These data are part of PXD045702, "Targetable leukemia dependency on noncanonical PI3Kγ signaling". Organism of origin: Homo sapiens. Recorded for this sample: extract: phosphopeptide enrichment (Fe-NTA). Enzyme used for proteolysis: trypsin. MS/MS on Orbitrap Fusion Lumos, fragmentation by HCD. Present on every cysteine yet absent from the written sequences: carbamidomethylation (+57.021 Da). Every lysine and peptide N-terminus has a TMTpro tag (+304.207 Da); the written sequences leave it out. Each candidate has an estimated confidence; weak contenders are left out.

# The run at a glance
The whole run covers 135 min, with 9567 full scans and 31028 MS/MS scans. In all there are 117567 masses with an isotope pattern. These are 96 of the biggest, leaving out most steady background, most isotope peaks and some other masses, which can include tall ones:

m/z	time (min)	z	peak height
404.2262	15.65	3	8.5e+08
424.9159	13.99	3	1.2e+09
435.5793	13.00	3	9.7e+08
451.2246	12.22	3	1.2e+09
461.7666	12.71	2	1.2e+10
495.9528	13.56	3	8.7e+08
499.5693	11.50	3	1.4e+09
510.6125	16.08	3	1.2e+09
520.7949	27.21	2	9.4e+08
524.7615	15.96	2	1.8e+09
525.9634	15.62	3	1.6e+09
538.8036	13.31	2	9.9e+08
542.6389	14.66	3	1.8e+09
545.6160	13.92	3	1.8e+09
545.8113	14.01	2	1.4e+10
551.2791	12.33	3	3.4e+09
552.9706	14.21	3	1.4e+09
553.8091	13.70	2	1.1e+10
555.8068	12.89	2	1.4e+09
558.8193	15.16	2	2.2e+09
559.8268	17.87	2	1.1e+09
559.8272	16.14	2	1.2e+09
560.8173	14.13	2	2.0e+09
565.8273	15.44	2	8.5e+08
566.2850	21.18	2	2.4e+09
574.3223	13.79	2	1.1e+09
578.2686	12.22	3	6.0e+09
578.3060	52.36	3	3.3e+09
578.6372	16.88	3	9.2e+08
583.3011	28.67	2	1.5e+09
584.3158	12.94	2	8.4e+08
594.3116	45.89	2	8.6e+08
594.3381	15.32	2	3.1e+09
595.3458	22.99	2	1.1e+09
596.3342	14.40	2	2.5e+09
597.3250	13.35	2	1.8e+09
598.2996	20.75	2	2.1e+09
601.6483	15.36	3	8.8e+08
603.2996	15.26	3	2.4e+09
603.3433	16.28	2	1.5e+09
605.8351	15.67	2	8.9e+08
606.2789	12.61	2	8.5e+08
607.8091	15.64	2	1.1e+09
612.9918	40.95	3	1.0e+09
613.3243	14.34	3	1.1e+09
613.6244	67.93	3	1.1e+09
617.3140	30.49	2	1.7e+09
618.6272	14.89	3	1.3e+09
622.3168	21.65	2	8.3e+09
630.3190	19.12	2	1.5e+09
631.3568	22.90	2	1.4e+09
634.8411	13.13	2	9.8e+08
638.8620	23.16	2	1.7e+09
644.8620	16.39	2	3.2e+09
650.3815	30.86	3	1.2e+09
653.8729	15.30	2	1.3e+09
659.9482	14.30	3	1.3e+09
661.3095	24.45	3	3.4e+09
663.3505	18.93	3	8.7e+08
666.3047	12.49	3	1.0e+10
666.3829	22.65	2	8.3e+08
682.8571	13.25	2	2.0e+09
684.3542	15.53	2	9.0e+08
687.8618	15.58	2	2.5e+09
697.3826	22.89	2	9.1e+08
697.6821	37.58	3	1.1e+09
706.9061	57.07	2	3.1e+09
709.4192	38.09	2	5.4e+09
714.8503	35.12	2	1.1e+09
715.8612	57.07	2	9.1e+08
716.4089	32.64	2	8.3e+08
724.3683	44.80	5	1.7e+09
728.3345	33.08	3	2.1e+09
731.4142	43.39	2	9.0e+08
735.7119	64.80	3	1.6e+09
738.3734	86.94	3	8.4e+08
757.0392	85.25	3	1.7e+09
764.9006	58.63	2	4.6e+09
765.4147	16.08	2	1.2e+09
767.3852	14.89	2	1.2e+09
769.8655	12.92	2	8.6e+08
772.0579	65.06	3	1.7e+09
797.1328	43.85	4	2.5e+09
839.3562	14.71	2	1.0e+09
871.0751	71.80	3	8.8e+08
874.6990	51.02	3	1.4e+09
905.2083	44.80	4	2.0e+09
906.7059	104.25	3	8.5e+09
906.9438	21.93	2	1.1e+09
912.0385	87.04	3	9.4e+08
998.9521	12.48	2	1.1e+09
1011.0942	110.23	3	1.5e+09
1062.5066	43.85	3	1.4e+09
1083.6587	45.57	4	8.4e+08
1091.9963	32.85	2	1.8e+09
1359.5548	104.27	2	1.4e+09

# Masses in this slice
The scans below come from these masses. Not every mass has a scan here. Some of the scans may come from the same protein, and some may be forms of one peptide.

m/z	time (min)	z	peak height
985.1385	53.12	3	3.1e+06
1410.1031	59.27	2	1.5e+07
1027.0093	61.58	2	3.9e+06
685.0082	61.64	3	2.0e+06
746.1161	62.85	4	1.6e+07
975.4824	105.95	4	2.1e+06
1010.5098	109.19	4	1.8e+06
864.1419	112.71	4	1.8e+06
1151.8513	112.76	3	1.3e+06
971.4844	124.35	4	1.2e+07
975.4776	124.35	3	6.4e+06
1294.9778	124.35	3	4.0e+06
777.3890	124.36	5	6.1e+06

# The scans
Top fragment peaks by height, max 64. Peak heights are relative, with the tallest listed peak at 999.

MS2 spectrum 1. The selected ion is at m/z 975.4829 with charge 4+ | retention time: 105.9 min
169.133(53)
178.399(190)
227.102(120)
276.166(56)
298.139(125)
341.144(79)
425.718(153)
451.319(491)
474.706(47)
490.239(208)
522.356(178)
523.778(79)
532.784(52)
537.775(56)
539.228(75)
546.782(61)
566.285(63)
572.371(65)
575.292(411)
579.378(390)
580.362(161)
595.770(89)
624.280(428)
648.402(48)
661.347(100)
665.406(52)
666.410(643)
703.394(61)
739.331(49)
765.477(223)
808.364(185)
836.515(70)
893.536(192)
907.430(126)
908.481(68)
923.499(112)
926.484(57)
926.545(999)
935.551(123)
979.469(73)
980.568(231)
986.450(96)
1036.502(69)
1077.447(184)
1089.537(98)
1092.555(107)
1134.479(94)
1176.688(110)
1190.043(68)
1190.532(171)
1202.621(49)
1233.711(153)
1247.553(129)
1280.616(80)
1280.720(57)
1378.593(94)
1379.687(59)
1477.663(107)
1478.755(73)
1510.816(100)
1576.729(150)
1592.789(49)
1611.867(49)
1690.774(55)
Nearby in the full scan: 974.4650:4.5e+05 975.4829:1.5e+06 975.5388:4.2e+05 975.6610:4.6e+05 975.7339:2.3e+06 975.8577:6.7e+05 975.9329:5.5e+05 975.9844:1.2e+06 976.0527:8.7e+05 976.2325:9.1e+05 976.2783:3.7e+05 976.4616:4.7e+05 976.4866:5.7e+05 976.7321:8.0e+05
Call: SLS(+79.97)EM(+15.99)EIGMVVGGPEASAAATGGYGPVSGAVSGAK
Posterior probability: 70%
Other possibilities: S(+79.97)LSEM(+15.99)EIGMVVGGPEASAAATGGYGPVSGAVSGAK (25%)
The peaks do not settle the modification site.
From: Serum response factor (SRF, P11831)
Fragments explained for the leading candidate:
169.133(53) = ?
178.399(190) = ?
227.102(120) = internal-PE
276.166(56) = ?
298.139(125) = internal-PEA
341.144(79) = internal-GGPE
425.718(153) = ?
451.319(491) = y1
474.706(47) = ?
490.239(208) = ?
522.356(178) = y2
523.778(79) = ?
532.784(52) = ?
537.775(56) = ?
539.228(75) = ?
546.782(61) = ?
566.285(63) = ?
572.371(65) = ?
575.292(411) = ?
579.378(390) = y3
580.362(161) = ?
595.770(89) = ?
624.280(428) = ?
648.402(48) = y4-18
661.347(100) = ?
665.406(52) = ?
666.410(643) = y4
703.394(61) = b4-98
739.331(49) = ?
765.477(223) = y5
808.364(185) = ?
836.515(70) = y6
893.536(192) = y7
907.430(126) = ?
908.481(68) = ?
923.499(112) = ?
926.484(57) = ?
926.545(999) = ?
935.551(123) = ?
979.469(73) = b6-98
980.568(231) = y8
986.450(96) = ?
1036.502(69) = ?
1077.447(184) = b6
1089.537(98) = ?
1092.555(107) = b7-98
1134.479(94) = ?
1176.688(110) = y10
1190.043(68) = ?
1190.532(171) = b7
1202.621(49) = y25-18^2
1233.711(153) = y11
1247.553(129) = b8
1280.616(80) = b9-98
1280.720(57) = ?
1378.593(94) = b9
1379.687(59) = b10-98
1477.663(107) = b10
1478.755(73) = b11-98
1510.816(100) = y14
1576.729(150) = b11
1592.789(49) = b13-98
1611.867(49) = y15
1690.774(55) = b13

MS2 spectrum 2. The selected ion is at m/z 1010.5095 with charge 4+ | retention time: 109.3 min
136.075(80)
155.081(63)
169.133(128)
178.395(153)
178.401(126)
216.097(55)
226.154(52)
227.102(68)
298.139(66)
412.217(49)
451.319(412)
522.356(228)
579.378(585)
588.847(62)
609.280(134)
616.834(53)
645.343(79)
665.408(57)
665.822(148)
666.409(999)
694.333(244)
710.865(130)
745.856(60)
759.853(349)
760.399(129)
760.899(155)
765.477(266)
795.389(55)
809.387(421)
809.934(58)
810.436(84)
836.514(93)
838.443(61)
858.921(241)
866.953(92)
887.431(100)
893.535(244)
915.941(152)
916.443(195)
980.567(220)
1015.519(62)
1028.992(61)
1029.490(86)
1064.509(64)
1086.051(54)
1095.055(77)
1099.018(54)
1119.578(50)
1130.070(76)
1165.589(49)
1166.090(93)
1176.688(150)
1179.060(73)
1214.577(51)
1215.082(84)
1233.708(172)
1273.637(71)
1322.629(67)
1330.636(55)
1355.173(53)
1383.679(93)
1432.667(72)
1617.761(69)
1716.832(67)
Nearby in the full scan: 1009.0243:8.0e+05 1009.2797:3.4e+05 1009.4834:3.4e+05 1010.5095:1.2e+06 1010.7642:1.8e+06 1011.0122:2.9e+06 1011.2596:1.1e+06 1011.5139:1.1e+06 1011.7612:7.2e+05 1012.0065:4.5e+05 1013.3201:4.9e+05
Call: RSLS(+79.97)EMEIGMVVGGPEASAAATGGYGPVSGAVSGAK
Posterior probability: 75%
Other possibilities: RS(+79.97)LSEMEIGMVVGGPEASAAATGGYGPVSGAVSGAK (25%)
The peaks do not settle the modification site.
From: Serum response factor (SRF, P11831)
Fragments explained for the leading candidate:
136.075(80) = Imm-Y
155.081(63) = internal-GP
169.133(128) = ?
178.395(153) = ?
178.401(126) = ?
216.097(55) = internal-TGG
226.154(52) = ?
227.102(68) = internal-PE
298.139(66) = internal-PEA
412.217(49) = internal-PVSGA
451.319(412) = y1
522.356(228) = y2
579.378(585) = y3
588.847(62) = y10^2
609.280(134) = b7^2
616.834(53) = b8-98^2
645.343(79) = b9-98^2
665.408(57) = ?
665.822(148) = b8^2
666.409(999) = y4
694.333(244) = b9^2
710.865(130) = b10-98^2
745.856(60) = ?
759.853(349) = b10^2
760.399(129) = b11-98^2
760.899(155) = b11-98^2 M+1
765.477(266) = y5
795.389(55) = ?
809.387(421) = b11^2
809.934(58) = b12-98^2
810.436(84) = b12-98^2 M+1
836.514(93) = y6
838.443(61) = b13-98^2
858.921(241) = b12^2
866.953(92) = b14-98^2
887.431(100) = b13^2
893.535(244) = y7
915.941(152) = b14^2
916.443(195) = b14^2 M+1
980.567(220) = y8
1015.519(62) = b17-98^2
1028.992(61) = b16^2
1029.490(86) = b16^2 M+1
1064.509(64) = b17^2
1086.051(54) = ?
1095.055(77) = ?
1099.018(54) = b18-18^2
1119.578(50) = b7-98
1130.070(76) = b20-98^2
1165.589(49) = b21-98^2
1166.090(93) = b21-98^2 M+1
1176.688(150) = y10
1179.060(73) = b20^2
1214.577(51) = b21^2
1215.082(84) = b21^2 M+1
1233.708(172) = y11
1273.637(71) = ?
1322.629(67) = ?
1330.636(55) = b8
1355.173(53) = ?
1383.679(93) = ?
1432.667(72) = ?
1617.761(69) = b11
1716.832(67) = b12

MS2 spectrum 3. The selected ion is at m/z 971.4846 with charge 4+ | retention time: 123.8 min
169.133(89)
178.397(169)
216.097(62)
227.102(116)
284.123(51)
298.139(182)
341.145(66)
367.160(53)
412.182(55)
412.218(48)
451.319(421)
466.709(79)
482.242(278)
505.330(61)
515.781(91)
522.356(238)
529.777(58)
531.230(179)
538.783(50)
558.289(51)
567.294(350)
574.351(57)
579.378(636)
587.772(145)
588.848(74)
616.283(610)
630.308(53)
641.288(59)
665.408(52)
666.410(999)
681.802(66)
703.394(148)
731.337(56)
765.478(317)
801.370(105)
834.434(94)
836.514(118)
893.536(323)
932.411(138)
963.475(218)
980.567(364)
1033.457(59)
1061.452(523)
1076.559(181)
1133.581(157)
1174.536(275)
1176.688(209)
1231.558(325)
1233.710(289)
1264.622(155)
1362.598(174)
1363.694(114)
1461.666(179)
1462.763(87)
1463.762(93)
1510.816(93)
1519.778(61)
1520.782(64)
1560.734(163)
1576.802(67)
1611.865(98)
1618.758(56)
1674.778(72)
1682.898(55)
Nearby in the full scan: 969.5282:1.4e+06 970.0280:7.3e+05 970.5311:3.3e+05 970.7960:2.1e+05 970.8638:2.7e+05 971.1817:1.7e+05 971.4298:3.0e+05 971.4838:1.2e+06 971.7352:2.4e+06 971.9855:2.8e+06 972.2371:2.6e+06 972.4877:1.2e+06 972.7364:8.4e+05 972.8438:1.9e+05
Call: SLS(+79.97)EMEIGMVVGGPEASAAATGGYGPVSGAVSGAK
Posterior probability: 90%
Other possibilities: S(+79.97)LSEMEIGMVVGGPEASAAATGGYGPVSGAVSGAK (5%)
The peaks do not settle the modification site.
From: Serum response factor (SRF, P11831)
Fragments explained for the leading candidate:
169.133(89) = ?
178.397(169) = ?
216.097(62) = internal-TGG
227.102(116) = internal-PE
284.123(51) = internal-GPE
298.139(182) = internal-PEA
341.145(66) = internal-GGPE
367.160(53) = ?
412.182(55) = ?
412.218(48) = internal-PVSGA
451.319(421) = y1
466.709(79) = ?
482.242(278) = ?
505.330(61) = b2
515.781(91) = ?
522.356(238) = y2
529.777(58) = ?
531.230(179) = ?
538.783(50) = ?
558.289(51) = ?
567.294(350) = ?
574.351(57) = b3-98
579.378(636) = y3
587.772(145) = ?
588.848(74) = y10^2
616.283(610) = ?
630.308(53) = ?
641.288(59) = ?
665.408(52) = ?
666.410(999) = y4
681.802(66) = ?
703.394(148) = b4-98
731.337(56) = ?
765.478(317) = y5
801.370(105) = b4
834.434(94) = b5-98
836.514(118) = y6
893.536(323) = y7
932.411(138) = b5
963.475(218) = b6-98
980.567(364) = y8
1033.457(59) = a6
1061.452(523) = b6
1076.559(181) = b7-98
1133.581(157) = y23^2
1174.536(275) = b7
1176.688(209) = y10
1231.558(325) = b8
1233.710(289) = y11
1264.622(155) = b9-98
1362.598(174) = b9
1363.694(114) = b10-98
1461.666(179) = b10
1462.763(87) = b11-98
1463.762(93) = b11-98 M+1
1510.816(93) = y14
1519.778(61) = b12-98
1520.782(64) = b12-98 M+1
1560.734(163) = b11
1576.802(67) = b13-98
1611.865(98) = y15
1618.758(56) = ?
1674.778(72) = b13
1682.898(55) = y16

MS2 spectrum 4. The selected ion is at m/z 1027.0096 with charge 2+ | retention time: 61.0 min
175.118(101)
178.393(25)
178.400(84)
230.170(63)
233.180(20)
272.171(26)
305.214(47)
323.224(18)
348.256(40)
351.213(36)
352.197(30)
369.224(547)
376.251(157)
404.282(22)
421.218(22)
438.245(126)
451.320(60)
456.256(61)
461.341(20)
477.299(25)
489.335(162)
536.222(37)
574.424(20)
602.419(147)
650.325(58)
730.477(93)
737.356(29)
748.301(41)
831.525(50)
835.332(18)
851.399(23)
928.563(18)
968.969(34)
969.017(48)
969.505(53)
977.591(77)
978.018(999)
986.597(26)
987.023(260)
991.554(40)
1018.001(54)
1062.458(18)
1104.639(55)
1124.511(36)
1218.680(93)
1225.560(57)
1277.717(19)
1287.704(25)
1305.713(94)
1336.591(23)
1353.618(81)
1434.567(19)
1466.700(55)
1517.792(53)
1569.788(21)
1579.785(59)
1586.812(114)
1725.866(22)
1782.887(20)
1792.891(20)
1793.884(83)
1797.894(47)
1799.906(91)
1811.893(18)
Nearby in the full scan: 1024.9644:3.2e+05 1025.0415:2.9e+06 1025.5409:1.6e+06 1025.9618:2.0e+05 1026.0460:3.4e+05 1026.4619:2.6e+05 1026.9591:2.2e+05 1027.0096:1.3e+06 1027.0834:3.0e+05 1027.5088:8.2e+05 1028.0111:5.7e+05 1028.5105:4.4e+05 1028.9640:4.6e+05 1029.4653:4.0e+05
Call: ALIQTCLNSPDS(+79.97)PPR
Posterior probability: 99%
From: Serum response factor (SRF, P11831)
Peaks accounted for:
175.118(101) = y1
178.393(25) = ?
178.400(84) = ?
230.170(63) = ?
233.180(20) = ?
272.171(26) = y2
305.214(47) = whole tag
323.224(18) = ?
348.256(40) = a1
351.213(36) = y3-18
352.197(30) = y3-17
369.224(547) = y3
376.251(157) = b1
404.282(22) = ?
421.218(22) = ?
438.245(126) = y4-98
451.320(60) = ?
456.256(61) = ?
461.341(20) = a2
477.299(25) = ?
489.335(162) = b2
536.222(37) = y4
574.424(20) = a3
602.419(147) = b3
650.325(58) = y6-98
730.477(93) = b4
737.356(29) = y7-98
748.301(41) = y6
831.525(50) = b5
835.332(18) = y7
851.399(23) = y8-98
928.563(18) = ?
968.969(34) = ?
969.017(48) = ?
969.505(53) = ?
977.591(77) = ?
978.018(999) = p-98^2
986.597(26) = ?
987.023(260) = ?
991.554(40) = b6
1018.001(54) = p-18^2
1062.458(18) = y9
1104.639(55) = b7
1124.511(36) = y10-98
1218.680(93) = b8
1225.560(57) = y11-98
1277.717(19) = a9
1287.704(25) = b9-18
1305.713(94) = b9
1336.591(23) = ?
1353.618(81) = y12-98
1434.567(19) = y12-17
1466.700(55) = y13-98
1517.792(53) = b11
1569.788(21) = ?
1579.785(59) = y14-98
1586.812(114) = b12-98
1725.866(22) = ?
1782.887(20) = ?
1792.891(20) = ?
1793.884(83) = ?
1797.894(47) = ?
1799.906(91) = ?
1811.893(18) = ?

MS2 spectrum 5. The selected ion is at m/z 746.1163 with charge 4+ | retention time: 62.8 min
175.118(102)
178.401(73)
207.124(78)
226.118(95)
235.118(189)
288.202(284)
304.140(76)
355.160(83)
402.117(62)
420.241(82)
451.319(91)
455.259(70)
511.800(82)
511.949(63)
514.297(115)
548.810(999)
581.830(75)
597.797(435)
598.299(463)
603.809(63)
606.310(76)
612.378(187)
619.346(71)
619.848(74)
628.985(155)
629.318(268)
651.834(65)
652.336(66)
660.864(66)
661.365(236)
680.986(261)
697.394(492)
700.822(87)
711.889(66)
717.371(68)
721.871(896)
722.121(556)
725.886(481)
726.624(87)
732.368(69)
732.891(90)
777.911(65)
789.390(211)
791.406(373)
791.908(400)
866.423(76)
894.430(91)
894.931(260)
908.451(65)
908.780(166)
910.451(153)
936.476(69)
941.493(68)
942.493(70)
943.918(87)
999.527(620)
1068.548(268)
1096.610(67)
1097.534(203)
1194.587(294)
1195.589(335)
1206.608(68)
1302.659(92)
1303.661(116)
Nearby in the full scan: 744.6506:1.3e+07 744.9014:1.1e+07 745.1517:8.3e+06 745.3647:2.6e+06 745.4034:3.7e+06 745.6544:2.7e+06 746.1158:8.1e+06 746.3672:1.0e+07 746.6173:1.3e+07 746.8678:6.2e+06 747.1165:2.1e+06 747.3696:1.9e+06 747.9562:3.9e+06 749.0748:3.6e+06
Call: DKEDPQEMPHS(+79.97)PLGSMPEIR
Posterior probability: 90%
From: Sp110 nuclear body protein (SP110, Q9HB58)
Peaks accounted for:
175.118(102) = y1
178.401(73) = ?
207.124(78) = ?
226.118(95) = ?
235.118(189) = ?
288.202(284) = y2
304.140(76) = ?
355.160(83) = internal-PQE
402.117(62) = internal-PHS(+79.97)
420.241(82) = b1
451.319(91) = ?
455.259(70) = ?
511.800(82) = ?
511.949(63) = ?
514.297(115) = y4
548.810(999) = b4^2
581.830(75) = ?
597.797(435) = ?
598.299(463) = ?
603.809(63) = ?
606.310(76) = ?
612.378(187) = ?
619.346(71) = ?
619.848(74) = ?
628.985(155) = ?
629.318(268) = ?
651.834(65) = y12-98^2
652.336(66) = y12-98^2 M+1
660.864(66) = ?
661.365(236) = b6^2
680.986(261) = ?
697.394(492) = ?
700.822(87) = y12^2
711.889(66) = ?
717.371(68) = b7-17^2
721.871(896) = ?
722.121(556) = ?
725.886(481) = b7^2
726.624(87) = ?
732.368(69) = y6
732.891(90) = ?
777.911(65) = ?
789.390(211) = y7
791.406(373) = b8^2
791.908(400) = b8^2 M+1
866.423(76) = ?
894.430(91) = y16-98^2
894.931(260) = ?
908.451(65) = ?
908.780(166) = ?
910.451(153) = ?
936.476(69) = ?
941.493(68) = ?
942.493(70) = ?
943.918(87) = ?
999.527(620) = y9
1068.548(268) = y10-98
1096.610(67) = b4
1097.534(203) = ?
1194.587(294) = ?
1195.589(335) = ?
1206.608(68) = ?
1302.659(92) = y12-98
1303.661(116) = y12-98 M+1

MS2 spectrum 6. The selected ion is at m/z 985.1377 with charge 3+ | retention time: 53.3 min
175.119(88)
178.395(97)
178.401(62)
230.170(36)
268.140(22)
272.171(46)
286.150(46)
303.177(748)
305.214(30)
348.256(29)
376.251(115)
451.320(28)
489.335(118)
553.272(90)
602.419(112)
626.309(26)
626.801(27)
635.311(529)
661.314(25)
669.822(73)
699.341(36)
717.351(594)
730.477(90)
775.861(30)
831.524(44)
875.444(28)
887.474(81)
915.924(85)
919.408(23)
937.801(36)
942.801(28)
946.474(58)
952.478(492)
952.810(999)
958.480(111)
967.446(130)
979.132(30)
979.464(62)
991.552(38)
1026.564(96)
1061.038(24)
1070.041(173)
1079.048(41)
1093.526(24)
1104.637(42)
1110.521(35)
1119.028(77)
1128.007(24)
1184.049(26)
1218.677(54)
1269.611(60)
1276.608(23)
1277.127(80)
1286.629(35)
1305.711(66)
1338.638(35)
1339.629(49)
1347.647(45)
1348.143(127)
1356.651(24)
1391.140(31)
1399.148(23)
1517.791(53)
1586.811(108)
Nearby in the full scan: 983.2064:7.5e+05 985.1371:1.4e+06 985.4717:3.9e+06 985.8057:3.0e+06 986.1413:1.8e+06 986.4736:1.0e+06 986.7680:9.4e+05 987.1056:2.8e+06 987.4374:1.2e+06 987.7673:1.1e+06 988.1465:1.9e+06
Compared with scan 4, the neutral mass is about 900.39 Da heavier. Recurring here: that scan's b4, b5, b6, b7, b8, b9, b11 and y1. Shifted by that mass: that scan's y3 to 1269.611 (y11 here).
Call: ALIQTCLNSPDS(+79.97)PPRSDPTTDQR
Posterior probability: 99%
From: Serum response factor (SRF, P11831)
Peaks accounted for:
175.119(88) = y1
178.395(97) = ?
178.401(62) = ?
230.170(36) = ?
268.140(22) = ?
272.171(46) = ?
286.150(46) = y2-17
303.177(748) = y2
305.214(30) = whole tag
348.256(29) = a1
376.251(115) = b1
451.320(28) = ?
489.335(118) = b2
553.272(90) = internal-PPRSD
602.419(112) = b3
626.309(26) = y11-18^2
626.801(27) = y11-17^2
635.311(529) = y11^2
661.314(25) = ?
669.822(73) = y12-98^2
699.341(36) = y6-18
717.351(594) = y6
730.477(90) = b4
775.861(30) = y14-98^2
831.524(44) = b5
875.444(28) = ?
887.474(81) = ?
915.924(85) = ?
919.408(23) = y8
937.801(36) = ?
942.801(28) = ?
946.474(58) = ?
952.478(492) = p-98^3
952.810(999) = p-98^3 M+1
958.480(111) = ?
967.446(130) = ?
979.132(30) = p-18^3
979.464(62) = p-17^3
991.552(38) = b6
1026.564(96) = ?
1061.038(24) = ?
1070.041(173) = b17-98^2
1079.048(41) = ?
1093.526(24) = ?
1104.637(42) = b7
1110.521(35) = b17-17^2
1119.028(77) = b17^2
1128.007(24) = ?
1184.049(26) = y21-98^2
1218.677(54) = b8
1269.611(60) = y11
1276.608(23) = ?
1277.127(80) = b21-98^2
1286.629(35) = ?
1305.711(66) = b9
1338.638(35) = y12-98
1339.629(49) = ?
1347.647(45) = ?
1348.143(127) = ?
1356.651(24) = ?
1391.140(31) = ?
1399.148(23) = ?
1517.791(53) = b11
1586.811(108) = b12-98

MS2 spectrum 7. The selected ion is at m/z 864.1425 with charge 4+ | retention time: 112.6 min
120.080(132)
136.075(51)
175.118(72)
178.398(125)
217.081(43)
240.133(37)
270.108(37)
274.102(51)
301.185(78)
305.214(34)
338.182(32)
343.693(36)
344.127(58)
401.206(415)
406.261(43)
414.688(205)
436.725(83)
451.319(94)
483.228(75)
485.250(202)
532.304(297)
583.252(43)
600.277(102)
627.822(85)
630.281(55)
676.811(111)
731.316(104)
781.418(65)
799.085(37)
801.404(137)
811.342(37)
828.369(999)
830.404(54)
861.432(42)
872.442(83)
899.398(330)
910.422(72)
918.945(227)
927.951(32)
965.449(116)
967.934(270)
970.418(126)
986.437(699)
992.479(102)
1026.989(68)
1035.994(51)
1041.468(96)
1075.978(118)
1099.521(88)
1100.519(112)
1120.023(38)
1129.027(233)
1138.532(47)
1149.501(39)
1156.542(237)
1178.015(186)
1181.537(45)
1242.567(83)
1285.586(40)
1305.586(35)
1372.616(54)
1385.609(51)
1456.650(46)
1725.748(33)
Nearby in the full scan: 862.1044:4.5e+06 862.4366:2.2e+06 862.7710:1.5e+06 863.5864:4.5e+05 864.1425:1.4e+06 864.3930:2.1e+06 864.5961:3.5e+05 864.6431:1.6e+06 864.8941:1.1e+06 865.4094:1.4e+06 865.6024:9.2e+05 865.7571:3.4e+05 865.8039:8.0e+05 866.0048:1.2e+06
Call: TGS(+79.97)PGDAPERPPLCDFSEGLSAPMDFYR
Posterior probability: 98%
From: Pleckstrin homology domain-containing family M member 2 (PLEKHM2, Q8IWE5)
Peaks accounted for:
120.080(132) = Imm-F
136.075(51) = Imm-Y
175.118(72) = y1
178.398(125) = ?
217.081(43) = internal-SE
240.133(37) = ?
270.108(37) = internal-PGD
274.102(51) = internal-SEG
301.185(78) = ?
305.214(34) = whole tag
338.182(32) = y2
343.693(36) = ?
344.127(58) = internal-PMD
401.206(415) = ?
406.261(43) = b1
414.688(205) = y6^2
436.725(83) = ?
451.319(94) = ?
483.228(75) = ?
485.250(202) = y3
532.304(297) = b3-98
583.252(43) = y4-17
600.277(102) = y4
627.822(85) = b10-98^2
630.281(55) = b3
676.811(111) = b10^2
731.316(104) = y5
781.418(65) = b13-98^2
799.085(37) = ?
801.404(137) = b6-98
811.342(37) = y6-17
828.369(999) = y6
830.404(54) = b13^2
861.432(42) = b14-98^2
872.442(83) = b7-98
899.398(330) = ?
910.422(72) = b14^2
918.945(227) = b15-98^2
927.951(32) = ?
965.449(116) = ?
967.934(270) = b15^2
970.418(126) = b7
986.437(699) = y8
992.479(102) = b16-98^2
1026.989(68) = ?
1035.994(51) = b17-98^2
1041.468(96) = b16^2
1075.978(118) = b17-18^2
1099.521(88) = y9
1100.519(112) = b18-98^2
1120.023(38) = ?
1129.027(233) = b19-98^2
1138.532(47) = y10-18
1149.501(39) = b18^2
1156.542(237) = y10
1178.015(186) = b19^2
1181.537(45) = ?
1242.567(83) = y21^2
1285.586(40) = y11
1305.586(35) = ?
1372.616(54) = y12
1385.609(51) = ?
1456.650(46) = ?
1725.748(33) = ?

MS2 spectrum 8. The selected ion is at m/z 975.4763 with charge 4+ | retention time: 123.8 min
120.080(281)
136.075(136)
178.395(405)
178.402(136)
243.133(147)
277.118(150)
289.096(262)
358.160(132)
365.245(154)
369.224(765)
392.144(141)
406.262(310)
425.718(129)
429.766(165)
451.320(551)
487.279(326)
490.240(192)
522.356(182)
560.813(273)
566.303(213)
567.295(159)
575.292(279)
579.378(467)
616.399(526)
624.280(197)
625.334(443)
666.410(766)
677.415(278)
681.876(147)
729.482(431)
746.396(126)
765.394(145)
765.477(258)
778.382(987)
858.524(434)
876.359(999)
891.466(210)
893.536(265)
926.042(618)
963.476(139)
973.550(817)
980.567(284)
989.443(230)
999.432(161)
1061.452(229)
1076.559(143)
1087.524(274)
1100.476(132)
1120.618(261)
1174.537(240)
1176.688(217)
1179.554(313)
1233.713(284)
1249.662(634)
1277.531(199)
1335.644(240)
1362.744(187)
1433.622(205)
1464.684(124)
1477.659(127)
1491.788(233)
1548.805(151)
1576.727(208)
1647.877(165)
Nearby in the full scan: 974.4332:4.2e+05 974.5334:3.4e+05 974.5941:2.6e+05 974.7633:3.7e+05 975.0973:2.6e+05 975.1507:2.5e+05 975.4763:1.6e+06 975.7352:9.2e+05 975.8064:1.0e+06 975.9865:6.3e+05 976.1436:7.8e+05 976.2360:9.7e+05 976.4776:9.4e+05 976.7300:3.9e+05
Relative to scan 3, the neutral mass is about 15.97 Da heavier. Shared peaks include that scan's y2, y3, y4, y5, y7, y8, y10 and y11. Shifted by that mass: that scan's b10 to 1477.659, b11 to 1576.727.
Call: SLS(+79.97)EMEIGM(+15.99)VVGGPEASAAATGGYGPVSGAVSGAK
Posterior probability: 75%
Other possibilities: S(+79.97)LSEMEIGM(+15.99)VVGGPEASAAATGGYGPVSGAVSGAK (15%)
The peaks do not settle the modification site.
From: Serum response factor (SRF, P11831)
Fragments explained for the leading candidate:
120.080(281) = ?
136.075(136) = Imm-Y
178.395(405) = ?
178.402(136) = ?
243.133(147) = ?
277.118(150) = ?
289.096(262) = ?
358.160(132) = ?
365.245(154) = ?
369.224(765) = ?
392.144(141) = ?
406.262(310) = ?
425.718(129) = ?
429.766(165) = ?
451.320(551) = y1
487.279(326) = ?
490.240(192) = ?
522.356(182) = y2
560.813(273) = ?
566.303(213) = ?
567.295(159) = ?
575.292(279) = ?
579.378(467) = y3
616.399(526) = ?
624.280(197) = ?
625.334(443) = ?
666.410(766) = y4
677.415(278) = ?
681.876(147) = ?
729.482(431) = ?
746.396(126) = ?
765.394(145) = ?
765.477(258) = y5
778.382(987) = ?
858.524(434) = ?
876.359(999) = ?
891.466(210) = ?
893.536(265) = y7
926.042(618) = ?
963.476(139) = b6-98
973.550(817) = ?
980.567(284) = y8
989.443(230) = ?
999.432(161) = ?
1061.452(229) = b6
1076.559(143) = b7-98
1087.524(274) = ?
1100.476(132) = ?
1120.618(261) = ?
1174.537(240) = b7
1176.688(217) = y10
1179.554(313) = ?
1233.713(284) = y11
1249.662(634) = ?
1277.531(199) = ?
1335.644(240) = ?
1362.744(187) = ?
1433.622(205) = ?
1464.684(124) = ?
1477.659(127) = b10
1491.788(233) = ?
1548.805(151) = ?
1576.727(208) = b11
1647.877(165) = ?

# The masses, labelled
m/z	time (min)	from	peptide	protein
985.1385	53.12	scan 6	ALIQTCLNSPDS(+79.97)PPRSDPTTDQR	SRF
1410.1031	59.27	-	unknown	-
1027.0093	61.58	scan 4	ALIQTCLNSPDS(+79.97)PPR	SRF
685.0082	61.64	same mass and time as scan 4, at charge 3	ALIQTCLNSPDS(+79.97)PPR	SRF
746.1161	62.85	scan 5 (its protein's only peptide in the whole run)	DKEDPQEMPHS(+79.97)PLGSMPEIR	SP110 (rests on one peptide)
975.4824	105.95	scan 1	SLS(+79.97)EM(+15.99)EIGMVVGGPEASAAATGGYGPVSGAVSGAK (site uncertain)	SRF
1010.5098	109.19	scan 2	RSLS(+79.97)EMEIGMVVGGPEASAAATGGYGPVSGAVSGAK (site uncertain)	SRF
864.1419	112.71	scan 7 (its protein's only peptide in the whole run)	TGS(+79.97)PGDAPERPPLCDFSEGLSAPMDFYR	PLEKHM2 (rests on one peptide)
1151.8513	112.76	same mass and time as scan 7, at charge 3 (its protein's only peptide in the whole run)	TGS(+79.97)PGDAPERPPLCDFSEGLSAPMDFYR	PLEKHM2 (rests on one peptide)
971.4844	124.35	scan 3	SLS(+79.97)EMEIGMVVGGPEASAAATGGYGPVSGAVSGAK (site uncertain)	SRF
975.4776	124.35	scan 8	SLS(+79.97)EMEIGM(+15.99)VVGGPEASAAATGGYGPVSGAVSGAK (site uncertain)	SRF
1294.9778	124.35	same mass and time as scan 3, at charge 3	SLS(+79.97)EMEIGMVVGGPEASAAATGGYGPVSGAVSGAK (site uncertain)	SRF
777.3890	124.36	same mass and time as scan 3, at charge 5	SLS(+79.97)EMEIGMVVGGPEASAAATGGYGPVSGAVSGAK (site uncertain)	SRF

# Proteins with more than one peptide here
- Scans 1, 2, 3, 4, 6 and 8: 4 peptides of Serum response factor (SRF, P11831). These scans cover residues 100-135 and 213-235 of its 508 residues.